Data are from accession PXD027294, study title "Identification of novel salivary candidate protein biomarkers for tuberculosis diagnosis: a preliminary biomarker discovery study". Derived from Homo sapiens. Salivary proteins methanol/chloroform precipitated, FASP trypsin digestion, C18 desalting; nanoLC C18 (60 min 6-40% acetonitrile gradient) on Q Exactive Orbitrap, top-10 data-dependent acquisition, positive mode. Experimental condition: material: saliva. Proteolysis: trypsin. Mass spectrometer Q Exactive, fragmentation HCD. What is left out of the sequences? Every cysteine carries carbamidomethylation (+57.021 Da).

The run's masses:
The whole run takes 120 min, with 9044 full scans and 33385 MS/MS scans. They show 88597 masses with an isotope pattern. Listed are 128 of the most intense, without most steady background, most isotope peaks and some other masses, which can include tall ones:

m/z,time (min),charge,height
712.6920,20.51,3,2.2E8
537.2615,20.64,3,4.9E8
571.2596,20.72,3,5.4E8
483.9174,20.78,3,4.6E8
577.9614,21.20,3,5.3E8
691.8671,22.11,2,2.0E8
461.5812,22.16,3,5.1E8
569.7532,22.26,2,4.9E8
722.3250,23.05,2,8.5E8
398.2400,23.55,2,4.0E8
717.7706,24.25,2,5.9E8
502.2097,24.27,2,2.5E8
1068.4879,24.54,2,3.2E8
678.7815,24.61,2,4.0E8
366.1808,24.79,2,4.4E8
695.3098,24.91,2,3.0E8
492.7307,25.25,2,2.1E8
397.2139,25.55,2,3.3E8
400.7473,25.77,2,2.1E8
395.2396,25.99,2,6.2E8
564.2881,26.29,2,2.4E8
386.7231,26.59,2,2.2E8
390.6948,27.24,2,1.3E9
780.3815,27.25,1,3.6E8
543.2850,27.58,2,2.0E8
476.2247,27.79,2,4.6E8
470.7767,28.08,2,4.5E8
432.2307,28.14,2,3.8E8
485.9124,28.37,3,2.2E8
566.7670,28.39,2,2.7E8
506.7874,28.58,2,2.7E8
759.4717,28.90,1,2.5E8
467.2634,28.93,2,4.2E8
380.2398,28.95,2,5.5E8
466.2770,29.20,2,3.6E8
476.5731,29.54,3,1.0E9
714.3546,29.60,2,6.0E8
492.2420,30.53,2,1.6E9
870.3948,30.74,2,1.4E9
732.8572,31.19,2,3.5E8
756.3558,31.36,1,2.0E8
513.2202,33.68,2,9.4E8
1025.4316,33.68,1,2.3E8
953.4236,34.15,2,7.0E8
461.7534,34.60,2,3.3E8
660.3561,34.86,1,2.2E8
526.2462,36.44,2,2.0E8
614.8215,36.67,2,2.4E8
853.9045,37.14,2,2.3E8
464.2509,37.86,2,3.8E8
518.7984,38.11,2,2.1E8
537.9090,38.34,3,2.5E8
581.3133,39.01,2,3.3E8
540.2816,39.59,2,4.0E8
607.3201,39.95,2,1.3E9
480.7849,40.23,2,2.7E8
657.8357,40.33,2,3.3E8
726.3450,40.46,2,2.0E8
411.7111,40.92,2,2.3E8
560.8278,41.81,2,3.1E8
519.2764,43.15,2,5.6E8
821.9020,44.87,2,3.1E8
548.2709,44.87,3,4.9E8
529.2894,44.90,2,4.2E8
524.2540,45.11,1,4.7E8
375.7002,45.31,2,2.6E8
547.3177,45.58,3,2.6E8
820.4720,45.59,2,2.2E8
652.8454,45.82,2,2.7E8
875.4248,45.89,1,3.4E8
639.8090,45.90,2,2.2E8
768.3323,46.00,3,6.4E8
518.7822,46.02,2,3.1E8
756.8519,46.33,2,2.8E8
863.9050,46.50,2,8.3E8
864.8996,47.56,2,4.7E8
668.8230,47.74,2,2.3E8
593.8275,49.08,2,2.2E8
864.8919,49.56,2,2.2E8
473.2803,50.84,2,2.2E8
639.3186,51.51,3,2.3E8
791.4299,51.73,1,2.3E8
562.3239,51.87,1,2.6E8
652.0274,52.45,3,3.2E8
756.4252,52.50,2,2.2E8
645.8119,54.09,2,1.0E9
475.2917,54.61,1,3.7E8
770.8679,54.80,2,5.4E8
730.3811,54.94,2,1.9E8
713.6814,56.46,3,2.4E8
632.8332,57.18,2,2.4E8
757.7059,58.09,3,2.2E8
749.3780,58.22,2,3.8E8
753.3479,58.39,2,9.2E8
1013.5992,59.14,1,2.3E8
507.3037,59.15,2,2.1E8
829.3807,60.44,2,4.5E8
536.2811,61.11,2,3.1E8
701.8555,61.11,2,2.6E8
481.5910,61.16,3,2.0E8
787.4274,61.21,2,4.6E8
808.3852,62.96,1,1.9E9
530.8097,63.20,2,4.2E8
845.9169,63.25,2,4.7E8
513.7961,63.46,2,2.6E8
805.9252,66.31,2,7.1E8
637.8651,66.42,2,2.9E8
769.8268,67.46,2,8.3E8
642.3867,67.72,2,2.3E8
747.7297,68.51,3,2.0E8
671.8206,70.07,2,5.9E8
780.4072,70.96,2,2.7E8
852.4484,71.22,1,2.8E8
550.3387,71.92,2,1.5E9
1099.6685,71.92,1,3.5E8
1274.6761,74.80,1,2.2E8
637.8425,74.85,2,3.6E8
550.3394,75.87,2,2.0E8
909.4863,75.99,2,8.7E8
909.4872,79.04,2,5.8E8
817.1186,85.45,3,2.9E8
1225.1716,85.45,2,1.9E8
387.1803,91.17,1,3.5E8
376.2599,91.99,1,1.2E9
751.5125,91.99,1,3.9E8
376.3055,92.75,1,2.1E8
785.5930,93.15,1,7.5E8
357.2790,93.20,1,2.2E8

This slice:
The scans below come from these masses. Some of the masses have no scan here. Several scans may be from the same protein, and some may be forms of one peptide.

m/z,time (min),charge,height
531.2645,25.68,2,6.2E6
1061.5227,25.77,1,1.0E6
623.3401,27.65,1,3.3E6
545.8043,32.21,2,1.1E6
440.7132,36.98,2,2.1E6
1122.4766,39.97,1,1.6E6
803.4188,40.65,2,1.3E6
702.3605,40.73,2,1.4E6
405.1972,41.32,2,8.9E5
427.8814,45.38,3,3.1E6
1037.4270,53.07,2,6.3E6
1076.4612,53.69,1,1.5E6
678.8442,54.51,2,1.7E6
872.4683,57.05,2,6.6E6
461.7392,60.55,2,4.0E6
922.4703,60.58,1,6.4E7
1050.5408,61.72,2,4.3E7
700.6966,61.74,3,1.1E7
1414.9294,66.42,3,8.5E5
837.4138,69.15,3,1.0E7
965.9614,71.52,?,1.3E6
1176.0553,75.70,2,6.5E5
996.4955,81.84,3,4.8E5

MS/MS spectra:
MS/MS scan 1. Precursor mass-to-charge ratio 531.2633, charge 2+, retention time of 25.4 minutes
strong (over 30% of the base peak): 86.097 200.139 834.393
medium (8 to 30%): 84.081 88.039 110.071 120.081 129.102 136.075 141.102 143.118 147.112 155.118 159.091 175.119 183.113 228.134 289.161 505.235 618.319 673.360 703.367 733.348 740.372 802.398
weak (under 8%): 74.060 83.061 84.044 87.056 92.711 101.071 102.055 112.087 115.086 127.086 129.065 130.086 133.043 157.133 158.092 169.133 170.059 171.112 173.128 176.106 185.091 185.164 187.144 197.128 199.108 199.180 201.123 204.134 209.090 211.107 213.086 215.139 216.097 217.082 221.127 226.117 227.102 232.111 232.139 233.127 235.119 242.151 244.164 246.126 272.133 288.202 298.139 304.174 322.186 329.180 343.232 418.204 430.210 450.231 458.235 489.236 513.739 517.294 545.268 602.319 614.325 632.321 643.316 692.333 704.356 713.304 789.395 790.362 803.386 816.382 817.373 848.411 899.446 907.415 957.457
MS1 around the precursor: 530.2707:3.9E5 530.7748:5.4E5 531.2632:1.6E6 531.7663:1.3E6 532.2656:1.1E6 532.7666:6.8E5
Candidate peptides:
1. NITDLSENR (0.99)
From: Interleukin-1 receptor antagonist protein (IL1RN, P18510)
Identified fragments:
200.14,a2
834.39,y7
86.10,imm(L/I)
618.32,y5
183.11,int LS-H2O
175.12,y1
733.35,y6
228.13,b2
505.24,y4
289.16,y2
88.04,imm(D)
201.12,int LS
173.13,int LS-CO
87.06,a1
74.06,imm(T)
84.04,imm(E-H2O)
217.08,int TD
215.14,int IT
158.09,y1-NH3
197.13,int IT-H2O
816.38,y7-H2O
272.13,y2-NH3
112.09,imm(R-NH3)
102.06,imm(E)
418.20,y3
329.18,b3
817.37,y7-NH3
187.14,int IT-CO
211.11,b2-NH3

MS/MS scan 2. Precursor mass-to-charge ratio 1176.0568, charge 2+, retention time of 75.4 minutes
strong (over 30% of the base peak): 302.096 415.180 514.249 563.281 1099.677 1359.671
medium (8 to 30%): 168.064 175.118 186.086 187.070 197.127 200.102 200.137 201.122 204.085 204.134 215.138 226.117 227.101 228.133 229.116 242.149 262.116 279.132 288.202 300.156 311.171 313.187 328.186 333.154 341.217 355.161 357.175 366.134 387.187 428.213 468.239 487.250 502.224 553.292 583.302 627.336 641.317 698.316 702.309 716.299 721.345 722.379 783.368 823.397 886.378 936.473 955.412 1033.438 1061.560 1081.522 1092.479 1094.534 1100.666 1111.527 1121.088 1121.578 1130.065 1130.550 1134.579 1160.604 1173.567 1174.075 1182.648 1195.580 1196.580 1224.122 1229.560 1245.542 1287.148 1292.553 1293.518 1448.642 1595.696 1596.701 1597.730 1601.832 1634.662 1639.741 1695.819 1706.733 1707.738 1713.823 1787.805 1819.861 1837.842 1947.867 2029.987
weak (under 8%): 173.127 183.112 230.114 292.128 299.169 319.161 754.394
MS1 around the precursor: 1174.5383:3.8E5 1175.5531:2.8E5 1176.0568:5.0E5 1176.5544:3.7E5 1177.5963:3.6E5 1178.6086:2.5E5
Candidate peptides:
1. DADIVIQFGVAEHGDGYPFDGK isolated at M+1 (0.99)
From: Matrix metalloproteinase-9 (MMP9, P14780)
Identified fragments:
302.10,b3
415.18,b4
563.28,y5
514.25,b5
387.19,a4
1448.64,y14
783.37,y7
1596.70,y15 isotope
333.15,int QFG
1707.74,y16-NH3 isotope
1292.55,y12
955.41,y9
1092.48,y10
187.07,b2
1595.70,y15
1706.73,y16-NH3
357.18,int GVAE
1787.81,b17
204.13,y2
627.34,b6
300.16,int ADI
228.13,int GVA
328.19,int DIV
341.22,int VIQ
716.30,y14-NH3++
319.16,y3

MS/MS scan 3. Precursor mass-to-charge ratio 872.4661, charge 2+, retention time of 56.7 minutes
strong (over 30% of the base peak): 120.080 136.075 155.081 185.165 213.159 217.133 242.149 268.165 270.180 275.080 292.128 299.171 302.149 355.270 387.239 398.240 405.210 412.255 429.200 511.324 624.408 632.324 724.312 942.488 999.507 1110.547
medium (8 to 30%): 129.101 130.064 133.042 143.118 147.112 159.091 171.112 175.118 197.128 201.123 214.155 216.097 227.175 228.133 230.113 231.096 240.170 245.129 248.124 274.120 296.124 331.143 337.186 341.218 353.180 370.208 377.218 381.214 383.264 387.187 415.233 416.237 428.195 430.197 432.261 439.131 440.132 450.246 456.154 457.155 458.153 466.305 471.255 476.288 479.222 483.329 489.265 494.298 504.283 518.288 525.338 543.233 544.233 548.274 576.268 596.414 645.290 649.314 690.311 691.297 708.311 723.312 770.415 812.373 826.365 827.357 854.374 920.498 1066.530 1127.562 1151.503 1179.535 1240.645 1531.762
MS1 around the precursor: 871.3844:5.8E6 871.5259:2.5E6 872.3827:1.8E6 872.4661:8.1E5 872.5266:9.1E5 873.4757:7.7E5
Candidate peptides:
1. LVAGYLQGPNVNLEEK (0.98)
From: Interleukin-1 receptor antagonist protein (IL1RN, P18510)
Identified fragments:
999.51,y9
299.17,int LQG
136.08,imm(Y)
213.16,b2
185.17,a2
1110.55,y10-NH3
292.13,int AGY
942.49,y8
405.21,int YLQ
632.32,y5
1240.65,y11
1127.56,y10
341.22,b4
476.29,a5
1531.76,y14
518.29,y4
129.10,y1-H2O
147.11,y1
387.19,y3-H2O
228.13,int VAG
504.28,b5

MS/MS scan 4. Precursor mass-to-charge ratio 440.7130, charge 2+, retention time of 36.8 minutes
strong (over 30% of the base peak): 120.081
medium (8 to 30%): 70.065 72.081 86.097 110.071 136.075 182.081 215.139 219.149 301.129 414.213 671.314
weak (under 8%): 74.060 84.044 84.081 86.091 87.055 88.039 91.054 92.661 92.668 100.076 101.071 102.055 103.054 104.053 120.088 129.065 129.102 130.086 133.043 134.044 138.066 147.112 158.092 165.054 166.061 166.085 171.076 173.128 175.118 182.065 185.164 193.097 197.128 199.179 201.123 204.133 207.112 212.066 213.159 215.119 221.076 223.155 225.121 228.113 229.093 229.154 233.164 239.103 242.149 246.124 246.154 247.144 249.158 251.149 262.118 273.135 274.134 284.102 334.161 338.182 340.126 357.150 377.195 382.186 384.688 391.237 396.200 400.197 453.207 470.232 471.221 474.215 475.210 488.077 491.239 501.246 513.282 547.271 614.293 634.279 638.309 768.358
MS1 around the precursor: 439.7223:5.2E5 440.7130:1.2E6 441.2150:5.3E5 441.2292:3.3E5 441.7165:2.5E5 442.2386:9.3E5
Candidate peptides:
1. FVYHLSD (0.45)
From: Immunoglobulin J chain (JCHAIN, P01591), if the peptide is right
Identified fragments:
120.08,imm(F)
301.13,int YH
136.08,imm(Y)
219.15,a2
86.10,imm(L/I)
72.08,imm(V)
110.07,imm(H)
414.21,int YHL
400.20,int VYH
251.15,int HL
471.22,y4
273.14,int YH-CO
134.04,y1
221.08,y2
634.28,y5
223.16,int HL-CO
201.12,int LS
513.28,int VYHL
453.21,y4-H2O
88.04,imm(D)
547.27,b4
338.18,int HLS
247.14,b2
501.25,int YHLS
274.13,b4++
334.16,y3
173.13,int LS-CO

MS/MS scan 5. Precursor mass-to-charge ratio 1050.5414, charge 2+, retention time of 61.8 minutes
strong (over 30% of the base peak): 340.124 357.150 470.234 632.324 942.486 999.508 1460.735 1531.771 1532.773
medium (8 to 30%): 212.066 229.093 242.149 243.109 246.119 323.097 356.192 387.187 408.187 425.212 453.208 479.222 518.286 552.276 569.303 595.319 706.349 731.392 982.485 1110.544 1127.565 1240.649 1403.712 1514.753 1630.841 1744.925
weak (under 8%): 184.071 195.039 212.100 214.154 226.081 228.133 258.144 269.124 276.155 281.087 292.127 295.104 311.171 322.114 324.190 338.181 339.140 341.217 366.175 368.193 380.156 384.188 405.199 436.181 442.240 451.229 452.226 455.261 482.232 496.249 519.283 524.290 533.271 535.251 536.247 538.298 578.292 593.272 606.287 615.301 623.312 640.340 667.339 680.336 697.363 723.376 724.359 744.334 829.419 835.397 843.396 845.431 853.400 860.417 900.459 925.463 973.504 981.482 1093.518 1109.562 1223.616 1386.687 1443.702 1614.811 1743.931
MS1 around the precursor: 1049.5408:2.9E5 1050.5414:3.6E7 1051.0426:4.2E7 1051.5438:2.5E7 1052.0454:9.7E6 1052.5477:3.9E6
Against scan 3, the neutral mass is about 356.15 Da heavier. The peaks in common include scan 3's y4, y5, y8, y9, y10, y11 and y14. Shifted by that mass: that scan's b2 to 569.30 (b5 here), b4 to 697.36 (b7 here), b5 to 860.42 (b8 here).
Candidate peptides:
1. NNQLVAGYLQGPNVNLEEK (0.99)
From: Interleukin-1 receptor antagonist protein (IL1RN, P18510)
Identified fragments:
357.15,b3
999.51,y9
470.23,b4
1532.77,y14 isotope
1531.77,y14
1460.74,y13
632.32,y5
340.12,b3-NH3
942.49,y8
229.09,b2
1110.54,y10-NH3
1240.65,y11
1630.84,y15
453.21,b4-NH3
425.21,int PNVN
1127.57,y10
212.07,b2-NH3
1403.71,y12
552.28,b5-NH3
569.30,b5
387.19,y3-H2O
731.39,y6
982.49,y9-NH3
243.11,int NQ
1744.93,y16 isotope
518.29,y4
242.15,int QL
356.19,int NQL
1514.75,y14-NH3
405.20,y3
1109.56,y10-H2O
276.16,y2
1743.93,y16
442.24,a4
623.31,b6-NH3
1443.70,y13-NH3
341.22,int QLV
258.14,y2-H2O
680.34,b7-NH3
615.30,y5-NH3
843.40,b8-NH3
640.34,b6
292.13,int AGY
925.46,y8-NH3
339.14,b3-H2O
228.13,int NL
368.19,int GPNV
214.15,int QL-CO
311.17,int PNV
452.23,b4-H2O
1223.62,y11-NH3
860.42,b8
269.12,int GPN
1386.69,y12-NH3
697.36,b7
538.30,int PNVNL
455.26,int NQLV
667.34,int PNVNLE
845.43,y7
973.50,b9

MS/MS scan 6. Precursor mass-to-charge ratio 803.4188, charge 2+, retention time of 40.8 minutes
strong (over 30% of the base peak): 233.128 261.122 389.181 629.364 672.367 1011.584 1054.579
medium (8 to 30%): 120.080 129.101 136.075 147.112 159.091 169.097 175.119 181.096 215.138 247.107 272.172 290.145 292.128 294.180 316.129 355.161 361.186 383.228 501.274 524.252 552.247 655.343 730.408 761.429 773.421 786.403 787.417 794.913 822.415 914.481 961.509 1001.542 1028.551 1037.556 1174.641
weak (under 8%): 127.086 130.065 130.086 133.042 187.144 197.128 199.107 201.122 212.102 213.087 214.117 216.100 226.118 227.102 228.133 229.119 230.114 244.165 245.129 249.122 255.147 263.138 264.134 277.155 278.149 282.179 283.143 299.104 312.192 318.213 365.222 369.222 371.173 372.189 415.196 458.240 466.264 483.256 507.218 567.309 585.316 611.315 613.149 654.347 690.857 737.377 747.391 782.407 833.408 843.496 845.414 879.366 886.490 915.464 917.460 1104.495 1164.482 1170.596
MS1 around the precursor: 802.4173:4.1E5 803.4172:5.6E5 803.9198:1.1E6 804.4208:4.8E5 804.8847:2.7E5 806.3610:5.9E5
Candidate peptides:
1. PYQYPALTPEQK(carb)K (0.90)
From: Fructose-bisphosphate aldolase A (ALDOA, P04075)
Identified fragments:
389.18,b3
233.13,a2
261.12,b2
672.37,y5
1054.58,y9
1037.56,y9-NH3
136.08,imm(Y)
655.34,y5-NH3
794.91,prec-NH3++
552.25,b4
773.42,y6
129.10,y1-H2O
361.19,a3
294.18,int LTP-H2O
524.25,a4
383.23,int PALT
355.16,int PEQ
147.11,y1
371.17,b3-H2O
312.19,int LTP
833.41,b7
886.49,y7
130.09,y1-NH3
654.35,y5-H2O
282.18,int PAL
318.21,y2

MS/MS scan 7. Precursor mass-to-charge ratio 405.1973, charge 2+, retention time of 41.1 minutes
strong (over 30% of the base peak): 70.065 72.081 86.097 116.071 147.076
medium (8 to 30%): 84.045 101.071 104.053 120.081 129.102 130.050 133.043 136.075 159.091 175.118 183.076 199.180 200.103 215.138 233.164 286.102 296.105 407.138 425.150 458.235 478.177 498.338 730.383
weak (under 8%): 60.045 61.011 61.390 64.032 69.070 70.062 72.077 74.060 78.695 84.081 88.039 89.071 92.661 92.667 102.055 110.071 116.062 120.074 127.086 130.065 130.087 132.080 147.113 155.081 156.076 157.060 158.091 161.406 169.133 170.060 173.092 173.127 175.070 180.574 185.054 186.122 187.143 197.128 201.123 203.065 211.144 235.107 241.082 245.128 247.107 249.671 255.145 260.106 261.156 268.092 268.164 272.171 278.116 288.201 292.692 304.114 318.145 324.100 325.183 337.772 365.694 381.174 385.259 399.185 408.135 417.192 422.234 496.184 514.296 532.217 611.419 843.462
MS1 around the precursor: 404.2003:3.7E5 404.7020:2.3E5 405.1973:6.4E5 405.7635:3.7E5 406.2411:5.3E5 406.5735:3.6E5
Candidate peptides:
1. CYTAVVP (0.95)
From: Immunoglobulin J chain (JCHAIN, P01591)
Identified fragments:
116.07,y1
72.08,imm(V)
70.07,imm(P)
407.14,b3-H2O
478.18,b4-H2O
296.11,a2
136.08,imm(Y)
133.04,a1
425.15,b3
215.14,y2
324.10,b2
197.13,y2-H2O
74.06,imm(T)
496.18,b4

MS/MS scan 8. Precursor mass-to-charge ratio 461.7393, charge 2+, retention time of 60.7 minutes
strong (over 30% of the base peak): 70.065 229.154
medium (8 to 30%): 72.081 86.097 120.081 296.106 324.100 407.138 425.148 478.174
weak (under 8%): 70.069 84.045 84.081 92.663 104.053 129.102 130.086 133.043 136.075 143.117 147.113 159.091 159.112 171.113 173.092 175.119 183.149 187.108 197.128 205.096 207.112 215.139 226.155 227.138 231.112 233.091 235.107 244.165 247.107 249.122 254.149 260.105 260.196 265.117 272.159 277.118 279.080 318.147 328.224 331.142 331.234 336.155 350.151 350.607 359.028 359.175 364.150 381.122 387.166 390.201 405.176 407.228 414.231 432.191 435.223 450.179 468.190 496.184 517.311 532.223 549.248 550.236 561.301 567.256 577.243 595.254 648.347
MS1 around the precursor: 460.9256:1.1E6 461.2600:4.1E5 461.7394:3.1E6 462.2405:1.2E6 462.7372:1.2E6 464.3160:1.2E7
Relative to scan 7, the neutral mass is about 113.08 Da heavier. The peaks in common include scan 7's b2, b3 and b4. Moved by the same mass: that scan's y1 to 229.15 (y2 here), y2 to 328.22 (y3 here).
Candidate peptides:
1. CYTAVVPL (0.95)
From: Immunoglobulin J chain (JCHAIN, P01591)
Identified fragments:
229.15,y2
70.07,imm(P)
72.08,imm(V)
407.14,b3-H2O
478.17,b4-H2O
296.11,a2
425.15,b3
86.10,imm(L/I)
324.10,b2
496.18,b4
133.04,a1
173.09,int TA
272.16,int TAV
136.08,imm(Y)
595.25,b5
567.26,a5
318.15,int YTA-H2O
577.24,b5-H2O
265.12,int YT
197.13,int VP
336.16,int YTA
435.22,int YTAV
247.11,int YT-H2O
143.12,int AV-CO
254.15,int TAV-H2O
468.19,a4
171.11,int AV
328.22,y3

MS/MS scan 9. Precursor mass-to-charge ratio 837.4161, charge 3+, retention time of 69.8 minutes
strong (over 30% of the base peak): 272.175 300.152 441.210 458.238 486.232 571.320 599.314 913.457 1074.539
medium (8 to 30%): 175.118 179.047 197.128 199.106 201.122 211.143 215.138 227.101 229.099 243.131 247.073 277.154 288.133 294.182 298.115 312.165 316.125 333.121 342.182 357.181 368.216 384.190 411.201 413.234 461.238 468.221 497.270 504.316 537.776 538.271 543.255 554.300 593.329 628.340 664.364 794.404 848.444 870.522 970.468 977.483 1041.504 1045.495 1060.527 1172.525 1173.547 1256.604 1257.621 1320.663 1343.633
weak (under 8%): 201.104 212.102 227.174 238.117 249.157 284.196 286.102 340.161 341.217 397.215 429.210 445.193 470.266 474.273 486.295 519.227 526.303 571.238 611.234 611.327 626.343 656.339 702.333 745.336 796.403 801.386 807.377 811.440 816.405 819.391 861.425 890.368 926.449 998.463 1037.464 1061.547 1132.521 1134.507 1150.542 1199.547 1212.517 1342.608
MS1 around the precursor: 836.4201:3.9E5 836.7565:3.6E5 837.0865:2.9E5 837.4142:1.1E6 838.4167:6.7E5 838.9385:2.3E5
Candidate peptides:
1. M(ox)DYPRQTQ(deam)VSVLPEGGETPLFK isolated at M+1 (0.35)
2. M(ox)DYPRQ(deam)TQVSVLPEGGETPLFK isolated at M+1 (0.10)
3. M(ox)DYPRQTQVSVLPEGGETPLFK isolated at M+2 (0.05)
The 1 Da shift has two readings: isotope or deamidation.
From: Gelsolin (GSN, Q3SX14, Bos taurus), a common contaminant, if the peptide is right
Identified fragments for the first candidate:
1074.54,y10
504.32,y4
848.44,y8
977.48,y9
1173.55,b21-NH3++
537.78,y10++
277.15,y2-NH3
294.18,y2
519.23,b8++
890.37,b7-H2O

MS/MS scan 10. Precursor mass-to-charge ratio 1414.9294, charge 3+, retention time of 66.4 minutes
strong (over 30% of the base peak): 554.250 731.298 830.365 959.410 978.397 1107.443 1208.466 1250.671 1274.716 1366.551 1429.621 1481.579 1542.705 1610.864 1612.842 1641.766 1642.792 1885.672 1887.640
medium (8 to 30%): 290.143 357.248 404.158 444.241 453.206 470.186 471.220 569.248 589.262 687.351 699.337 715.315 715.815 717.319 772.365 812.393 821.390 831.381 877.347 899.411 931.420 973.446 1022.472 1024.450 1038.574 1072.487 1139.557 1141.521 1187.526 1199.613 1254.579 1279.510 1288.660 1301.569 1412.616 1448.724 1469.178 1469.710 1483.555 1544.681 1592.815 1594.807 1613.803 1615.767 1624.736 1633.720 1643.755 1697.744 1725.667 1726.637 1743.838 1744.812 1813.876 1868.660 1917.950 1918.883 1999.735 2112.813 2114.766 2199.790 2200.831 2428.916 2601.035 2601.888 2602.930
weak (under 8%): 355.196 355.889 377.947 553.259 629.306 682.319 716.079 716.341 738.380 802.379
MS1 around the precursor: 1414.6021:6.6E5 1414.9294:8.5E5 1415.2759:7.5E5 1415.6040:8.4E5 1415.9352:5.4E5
Candidate peptides:
1. KCDPTEVELDNQIVTATQSNICDEDSATETCYTYDR isolated at M+1 (0.30)
2. KCDPTEVELDNQIVTATQSN(deam)ICDEDSATETCYTYDR (0.30)
3. KCDPTEVELDNQIVTATQ(deam)SNICDEDSATETCYTYDR (0.25)
From: Immunoglobulin J chain (JCHAIN, P01591)
Identified fragments for the first candidate:
1885.67,y15
978.40,y7
1208.47,y9
1366.55,y11
830.37,b7
1641.77,b14
1542.71,b13
1481.58,y12
1107.44,y8
554.25,y4
959.41,b8
1429.62,b12
731.30,b6
1072.49,b9
877.35,y6
717.32,y5
715.82,b12++ isotope
715.32,b12++
1187.53,b10
1279.51,y10
453.21,y3
1725.67,y14
1301.57,b11
2601.04,y22
2112.81,y17
2428.92,y20
1813.88,b16
1697.74,y29-H2O++
1868.66,y15-NH3
404.16,b3
931.42,a8
1633.72,y28-NH3++
1624.74,b14-NH3
1412.62,b12-NH3
812.39,b14-H2O++
821.39,b14++
290.14,y2
471.22,int LDNQ

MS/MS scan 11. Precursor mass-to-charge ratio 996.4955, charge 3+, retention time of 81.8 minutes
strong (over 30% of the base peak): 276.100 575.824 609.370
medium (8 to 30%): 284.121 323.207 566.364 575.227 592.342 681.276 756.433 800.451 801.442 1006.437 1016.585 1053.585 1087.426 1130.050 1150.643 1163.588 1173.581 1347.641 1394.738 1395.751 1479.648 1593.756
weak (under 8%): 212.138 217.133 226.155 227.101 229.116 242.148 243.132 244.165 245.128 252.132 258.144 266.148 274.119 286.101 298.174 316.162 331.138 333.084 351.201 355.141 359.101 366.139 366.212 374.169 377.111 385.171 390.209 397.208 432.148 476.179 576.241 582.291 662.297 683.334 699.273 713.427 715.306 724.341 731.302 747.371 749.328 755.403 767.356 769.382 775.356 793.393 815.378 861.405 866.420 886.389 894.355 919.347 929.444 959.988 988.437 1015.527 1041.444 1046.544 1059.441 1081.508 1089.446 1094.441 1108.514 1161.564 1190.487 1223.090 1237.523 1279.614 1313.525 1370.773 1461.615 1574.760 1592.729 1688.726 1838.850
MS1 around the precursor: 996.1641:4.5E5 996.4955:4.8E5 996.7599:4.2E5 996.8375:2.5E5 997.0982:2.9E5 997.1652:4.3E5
Candidate peptides:
1. ACPSHQPDISSGLELPFPPGVPTLDNIK isolated at M+1 (0.80)
From: Extracellular matrix protein 1 (ECM1, Q16610), if the peptide is right
Identified fragments:
575.82,y11++
1150.64,y11
800.45,y7
1053.59,y10
681.28,b6
1479.65,b14
1006.44,b9
1592.73,b15
1237.52,b12
988.44,b9-H2O

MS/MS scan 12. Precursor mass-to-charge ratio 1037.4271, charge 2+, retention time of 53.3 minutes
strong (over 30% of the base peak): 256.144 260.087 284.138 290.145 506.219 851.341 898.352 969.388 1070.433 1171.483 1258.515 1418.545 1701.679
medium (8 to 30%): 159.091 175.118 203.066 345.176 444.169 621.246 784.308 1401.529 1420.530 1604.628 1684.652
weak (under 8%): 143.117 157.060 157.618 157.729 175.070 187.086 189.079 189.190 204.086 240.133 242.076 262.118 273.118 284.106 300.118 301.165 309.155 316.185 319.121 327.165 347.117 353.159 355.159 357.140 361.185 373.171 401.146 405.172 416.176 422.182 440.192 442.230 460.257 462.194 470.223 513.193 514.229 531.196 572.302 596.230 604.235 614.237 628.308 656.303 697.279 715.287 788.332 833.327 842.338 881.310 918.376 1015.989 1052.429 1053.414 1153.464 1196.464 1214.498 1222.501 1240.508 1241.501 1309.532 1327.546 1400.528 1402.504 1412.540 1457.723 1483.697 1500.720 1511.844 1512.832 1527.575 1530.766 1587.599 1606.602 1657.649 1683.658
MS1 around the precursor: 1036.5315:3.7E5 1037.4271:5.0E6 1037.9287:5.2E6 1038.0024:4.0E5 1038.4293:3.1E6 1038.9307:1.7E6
Candidate peptides:
1. SDGLPWCSTTANYDTDDR (0.99)
From: Matrix metalloproteinase-9 (MMP9, P14780)
Identified fragments:
1418.55,y12
1701.68,y14
1258.52,y11
260.09,b3
284.14,int PW
290.15,y2
256.14,int PW-CO
1070.43,y9
969.39,y8
506.22,y4
1171.48,y10
851.34,y14++
898.35,y7
444.17,int PWC
1604.63,y13
175.12,y1
203.07,b2
784.31,y6
345.18,a4
621.25,y5
1401.53,y12-NH3
159.09,imm(W)
1684.65,y14-NH3
442.23,a5
628.31,a6
1400.53,y12-H2O
1241.50,y11-H2O isotope
1240.51,y11-H2O
405.17,y3
373.17,b4
1683.66,y14-H2O
175.07,a2
347.12,int WC
470.22,b5
242.08,b3-H2O
842.34,y14-H2O++
1052.43,y9-H2O
1587.60,y13-NH3
656.30,b6
1153.46,y10-H2O
355.16,b4-H2O
273.12,y2-NH3
1053.41,y9-NH3
319.12,int WC-CO

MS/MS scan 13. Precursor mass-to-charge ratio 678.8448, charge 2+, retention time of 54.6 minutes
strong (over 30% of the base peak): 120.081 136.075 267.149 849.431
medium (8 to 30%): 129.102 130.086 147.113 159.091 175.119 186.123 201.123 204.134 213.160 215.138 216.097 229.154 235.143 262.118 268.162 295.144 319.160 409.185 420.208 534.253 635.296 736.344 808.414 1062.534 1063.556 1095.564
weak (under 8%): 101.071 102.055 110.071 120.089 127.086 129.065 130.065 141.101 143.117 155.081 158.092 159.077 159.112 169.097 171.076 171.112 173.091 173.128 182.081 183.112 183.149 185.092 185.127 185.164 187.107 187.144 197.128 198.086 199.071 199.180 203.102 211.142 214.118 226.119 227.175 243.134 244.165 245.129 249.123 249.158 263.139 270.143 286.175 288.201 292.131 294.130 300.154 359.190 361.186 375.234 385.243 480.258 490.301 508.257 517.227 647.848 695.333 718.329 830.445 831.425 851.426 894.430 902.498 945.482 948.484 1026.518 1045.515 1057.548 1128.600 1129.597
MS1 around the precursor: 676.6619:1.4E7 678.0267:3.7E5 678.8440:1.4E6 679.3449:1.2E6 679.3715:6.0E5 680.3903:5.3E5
Candidate peptides:
1. FFNVLTTNTDGK (0.99)
From: Gamma-glutamyl hydrolase (GGH, Q92820)
Identified fragments:
120.08,imm(F)
267.15,a2
849.43,y8
736.34,y7
295.14,b2
409.19,b3
186.12,y2-H2O
635.30,y6
129.10,y1-H2O
216.10,int TN
215.14,int LT
262.12,int FN
147.11,y1
204.13,y2
1062.53,y10
213.16,int VL
534.25,y5
130.09,y1-NH3
420.21,y4
319.16,y3
185.16,int VL-CO
214.12,int NV
187.11,y2-NH3
203.10,int TT
187.14,int LT-CO
198.09,int TN-H2O
508.26,b4
480.26,a4
361.19,int FNV
831.43,y8-H2O
517.23,y5-NH3
185.09,int TT-H2O
1045.52,y10-NH3
718.33,y7-H2O
197.13,int LT-H2O

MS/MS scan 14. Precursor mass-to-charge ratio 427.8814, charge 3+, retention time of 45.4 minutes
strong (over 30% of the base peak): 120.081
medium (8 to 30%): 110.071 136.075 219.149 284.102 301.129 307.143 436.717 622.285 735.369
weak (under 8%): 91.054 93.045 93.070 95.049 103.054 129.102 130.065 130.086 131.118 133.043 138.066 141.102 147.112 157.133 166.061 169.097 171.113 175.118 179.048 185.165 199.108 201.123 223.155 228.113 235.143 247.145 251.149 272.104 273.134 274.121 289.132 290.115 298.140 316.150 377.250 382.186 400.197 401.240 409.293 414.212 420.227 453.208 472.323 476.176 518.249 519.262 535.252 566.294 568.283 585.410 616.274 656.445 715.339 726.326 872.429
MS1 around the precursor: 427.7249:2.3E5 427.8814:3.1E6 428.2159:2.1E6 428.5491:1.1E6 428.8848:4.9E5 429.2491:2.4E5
Candidate peptides:
1. FVYHLSDLCK (0.99)
From: Immunoglobulin J chain (JCHAIN, P01591)
Identified fragments:
120.08,imm(F)
110.07,imm(H)
301.13,int YH
219.15,a2
307.14,y2
735.37,y6
436.72,y7++
136.08,imm(Y)
622.29,y5
273.13,int YH-CO
133.04,imm(C(cam))
129.10,y1-H2O
251.15,int HL
400.20,int VYH
147.11,y1
223.16,int HL-CO
420.23,y3
453.21,int HLSD
316.15,int LSD
130.09,y1-NH3
872.43,y7
414.21,int YHL
518.25,y8++
289.13,y2-H2O
535.25,y4
290.12,y2-NH3
201.12,int LS
247.15,b2
274.12,int LC
476.18,int SDLC
298.14,int LSD-H2O

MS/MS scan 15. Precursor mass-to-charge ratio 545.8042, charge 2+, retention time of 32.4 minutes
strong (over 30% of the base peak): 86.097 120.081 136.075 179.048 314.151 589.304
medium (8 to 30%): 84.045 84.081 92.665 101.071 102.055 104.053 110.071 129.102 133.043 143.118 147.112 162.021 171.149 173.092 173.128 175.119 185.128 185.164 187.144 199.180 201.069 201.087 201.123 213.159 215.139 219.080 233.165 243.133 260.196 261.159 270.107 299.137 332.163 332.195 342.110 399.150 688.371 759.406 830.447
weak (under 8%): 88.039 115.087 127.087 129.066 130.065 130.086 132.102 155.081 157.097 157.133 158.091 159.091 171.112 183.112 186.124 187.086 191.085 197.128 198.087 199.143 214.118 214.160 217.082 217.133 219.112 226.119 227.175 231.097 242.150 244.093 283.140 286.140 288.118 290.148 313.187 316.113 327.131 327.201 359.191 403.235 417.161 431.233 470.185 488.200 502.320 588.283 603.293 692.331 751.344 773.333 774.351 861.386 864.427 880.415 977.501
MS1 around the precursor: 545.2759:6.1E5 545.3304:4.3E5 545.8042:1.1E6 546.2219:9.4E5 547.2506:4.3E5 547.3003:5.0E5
Candidate peptides:
1. LFAAVGTAGQR (0.99)
From: Alpha-aminoadipic semialdehyde dehydrogenase (ALDH7A1, P49419)
Identified fragments:
86.10,imm(L/I)
120.08,imm(F)
589.30,y6
233.17,a2
830.45,y9
261.16,b2
688.37,y7
84.05,imm(Q-NH3)
101.07,imm(Q)
759.41,y8
175.12,y1
332.20,b3
403.24,b4
290.15,int FAA
977.50,y10
158.09,y1-NH3
242.15,int AAV
431.23,y4

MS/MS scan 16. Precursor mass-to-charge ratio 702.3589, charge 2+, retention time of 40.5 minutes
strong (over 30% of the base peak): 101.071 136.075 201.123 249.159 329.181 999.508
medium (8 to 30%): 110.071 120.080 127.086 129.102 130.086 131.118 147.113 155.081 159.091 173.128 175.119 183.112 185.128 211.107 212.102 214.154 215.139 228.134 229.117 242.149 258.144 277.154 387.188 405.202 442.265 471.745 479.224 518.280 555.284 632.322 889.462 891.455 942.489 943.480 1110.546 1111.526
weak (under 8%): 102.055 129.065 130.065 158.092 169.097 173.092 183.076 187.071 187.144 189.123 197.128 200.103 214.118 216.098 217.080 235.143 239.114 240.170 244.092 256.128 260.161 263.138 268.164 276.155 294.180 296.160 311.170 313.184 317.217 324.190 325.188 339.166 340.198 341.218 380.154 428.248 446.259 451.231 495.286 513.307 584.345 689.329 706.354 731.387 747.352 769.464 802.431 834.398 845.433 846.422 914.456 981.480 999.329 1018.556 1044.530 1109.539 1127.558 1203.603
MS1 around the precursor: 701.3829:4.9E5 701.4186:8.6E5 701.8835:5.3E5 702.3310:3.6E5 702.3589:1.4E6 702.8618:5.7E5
Compared with scan 3, the neutral mass is about 340.21 Da lighter. Recurring here: scan 3's y1, y4, y5, y8 and y10.
Candidate peptides:
1. YLQGPNVNLEEK (0.99)
From: Interleukin-1 receptor antagonist protein (IL1RN, P18510)
Identified fragments:
136.08,imm(Y)
249.16,a2
999.51,b9
101.07,imm(Q)
147.11,y1
632.32,y5
1110.55,b10-H2O
129.10,y1-H2O
942.49,y8
555.28,y10-H2O++
277.15,b2
130.09,y1-NH3
258.14,y2-H2O
1111.53,b10-NH3
518.28,y4
387.19,y3-H2O
405.20,y3
471.75,y8++
731.39,y6
276.16,y2
311.17,int PNV
102.06,imm(E)
845.43,y7
1127.56,y10
1109.54,y10-H2O

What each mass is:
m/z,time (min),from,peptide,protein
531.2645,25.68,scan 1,NITDLSENR,IL1RN
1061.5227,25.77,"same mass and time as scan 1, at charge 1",NITDLSENR,IL1RN
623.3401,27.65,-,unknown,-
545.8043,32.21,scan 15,LFAAVGTAGQR,ALDH7A1
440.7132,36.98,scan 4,FVYHLSD (only a guess),"JCHAIN, if the peptide is right"
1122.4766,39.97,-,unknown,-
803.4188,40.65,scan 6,PYQYPALTPEQK(carb)K,ALDOA
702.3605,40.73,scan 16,YLQGPNVNLEEK,IL1RN
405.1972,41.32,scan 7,CYTAVVP,JCHAIN
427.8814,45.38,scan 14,FVYHLSDLCK,JCHAIN
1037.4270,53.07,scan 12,SDGLPWCSTTANYDTDDR,MMP9
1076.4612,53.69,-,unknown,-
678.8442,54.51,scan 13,FFNVLTTNTDGK,GGH
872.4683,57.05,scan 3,LVAGYLQGPNVNLEEK,IL1RN
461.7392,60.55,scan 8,CYTAVVPL,JCHAIN
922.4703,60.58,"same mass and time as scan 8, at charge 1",CYTAVVPL,JCHAIN
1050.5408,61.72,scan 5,NNQLVAGYLQGPNVNLEEK,IL1RN
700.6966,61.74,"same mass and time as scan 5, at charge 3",NNQLVAGYLQGPNVNLEEK,IL1RN
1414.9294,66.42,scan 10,KCDPTEVELDNQIVTATQSNICDEDSATETCYTYDR isolated at M+1 (modification uncertain),JCHAIN
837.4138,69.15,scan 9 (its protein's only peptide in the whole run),M(ox)DYPRQTQ(deam)VSVLPEGGETPLFK isolated at M+1 (only a guess),"GSN of Bos taurus, a contaminant, if the peptide is right (rests on one peptide)"
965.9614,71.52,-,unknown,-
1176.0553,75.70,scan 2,DADIVIQFGVAEHGDGYPFDGK isolated at M+1,MMP9
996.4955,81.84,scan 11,ACPSHQPDISSGLELPFPPGVPTLDNIK isolated at M+1 (uncertain),"ECM1, if the peptide is right"

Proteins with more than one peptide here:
- Scans 1, 3, 5 and 16: 4 peptides of Interleukin-1 receptor antagonist protein (IL1RN, P18510). These scans cover residues 52-70 and 109-117 of its 177 residues.
- Scans 2 and 12: 2 peptides of Matrix metalloproteinase-9 (MMP9, P14780). These scans cover residues 163-184 and 250-267 of its 707 residues.
- Scans 7, 8, 10 and 14: 4 peptides of Immunoglobulin J chain (JCHAIN, P01591). These scans cover residues 83-128 and 131-138 of its 159 residues. Scan 4 may belong here too.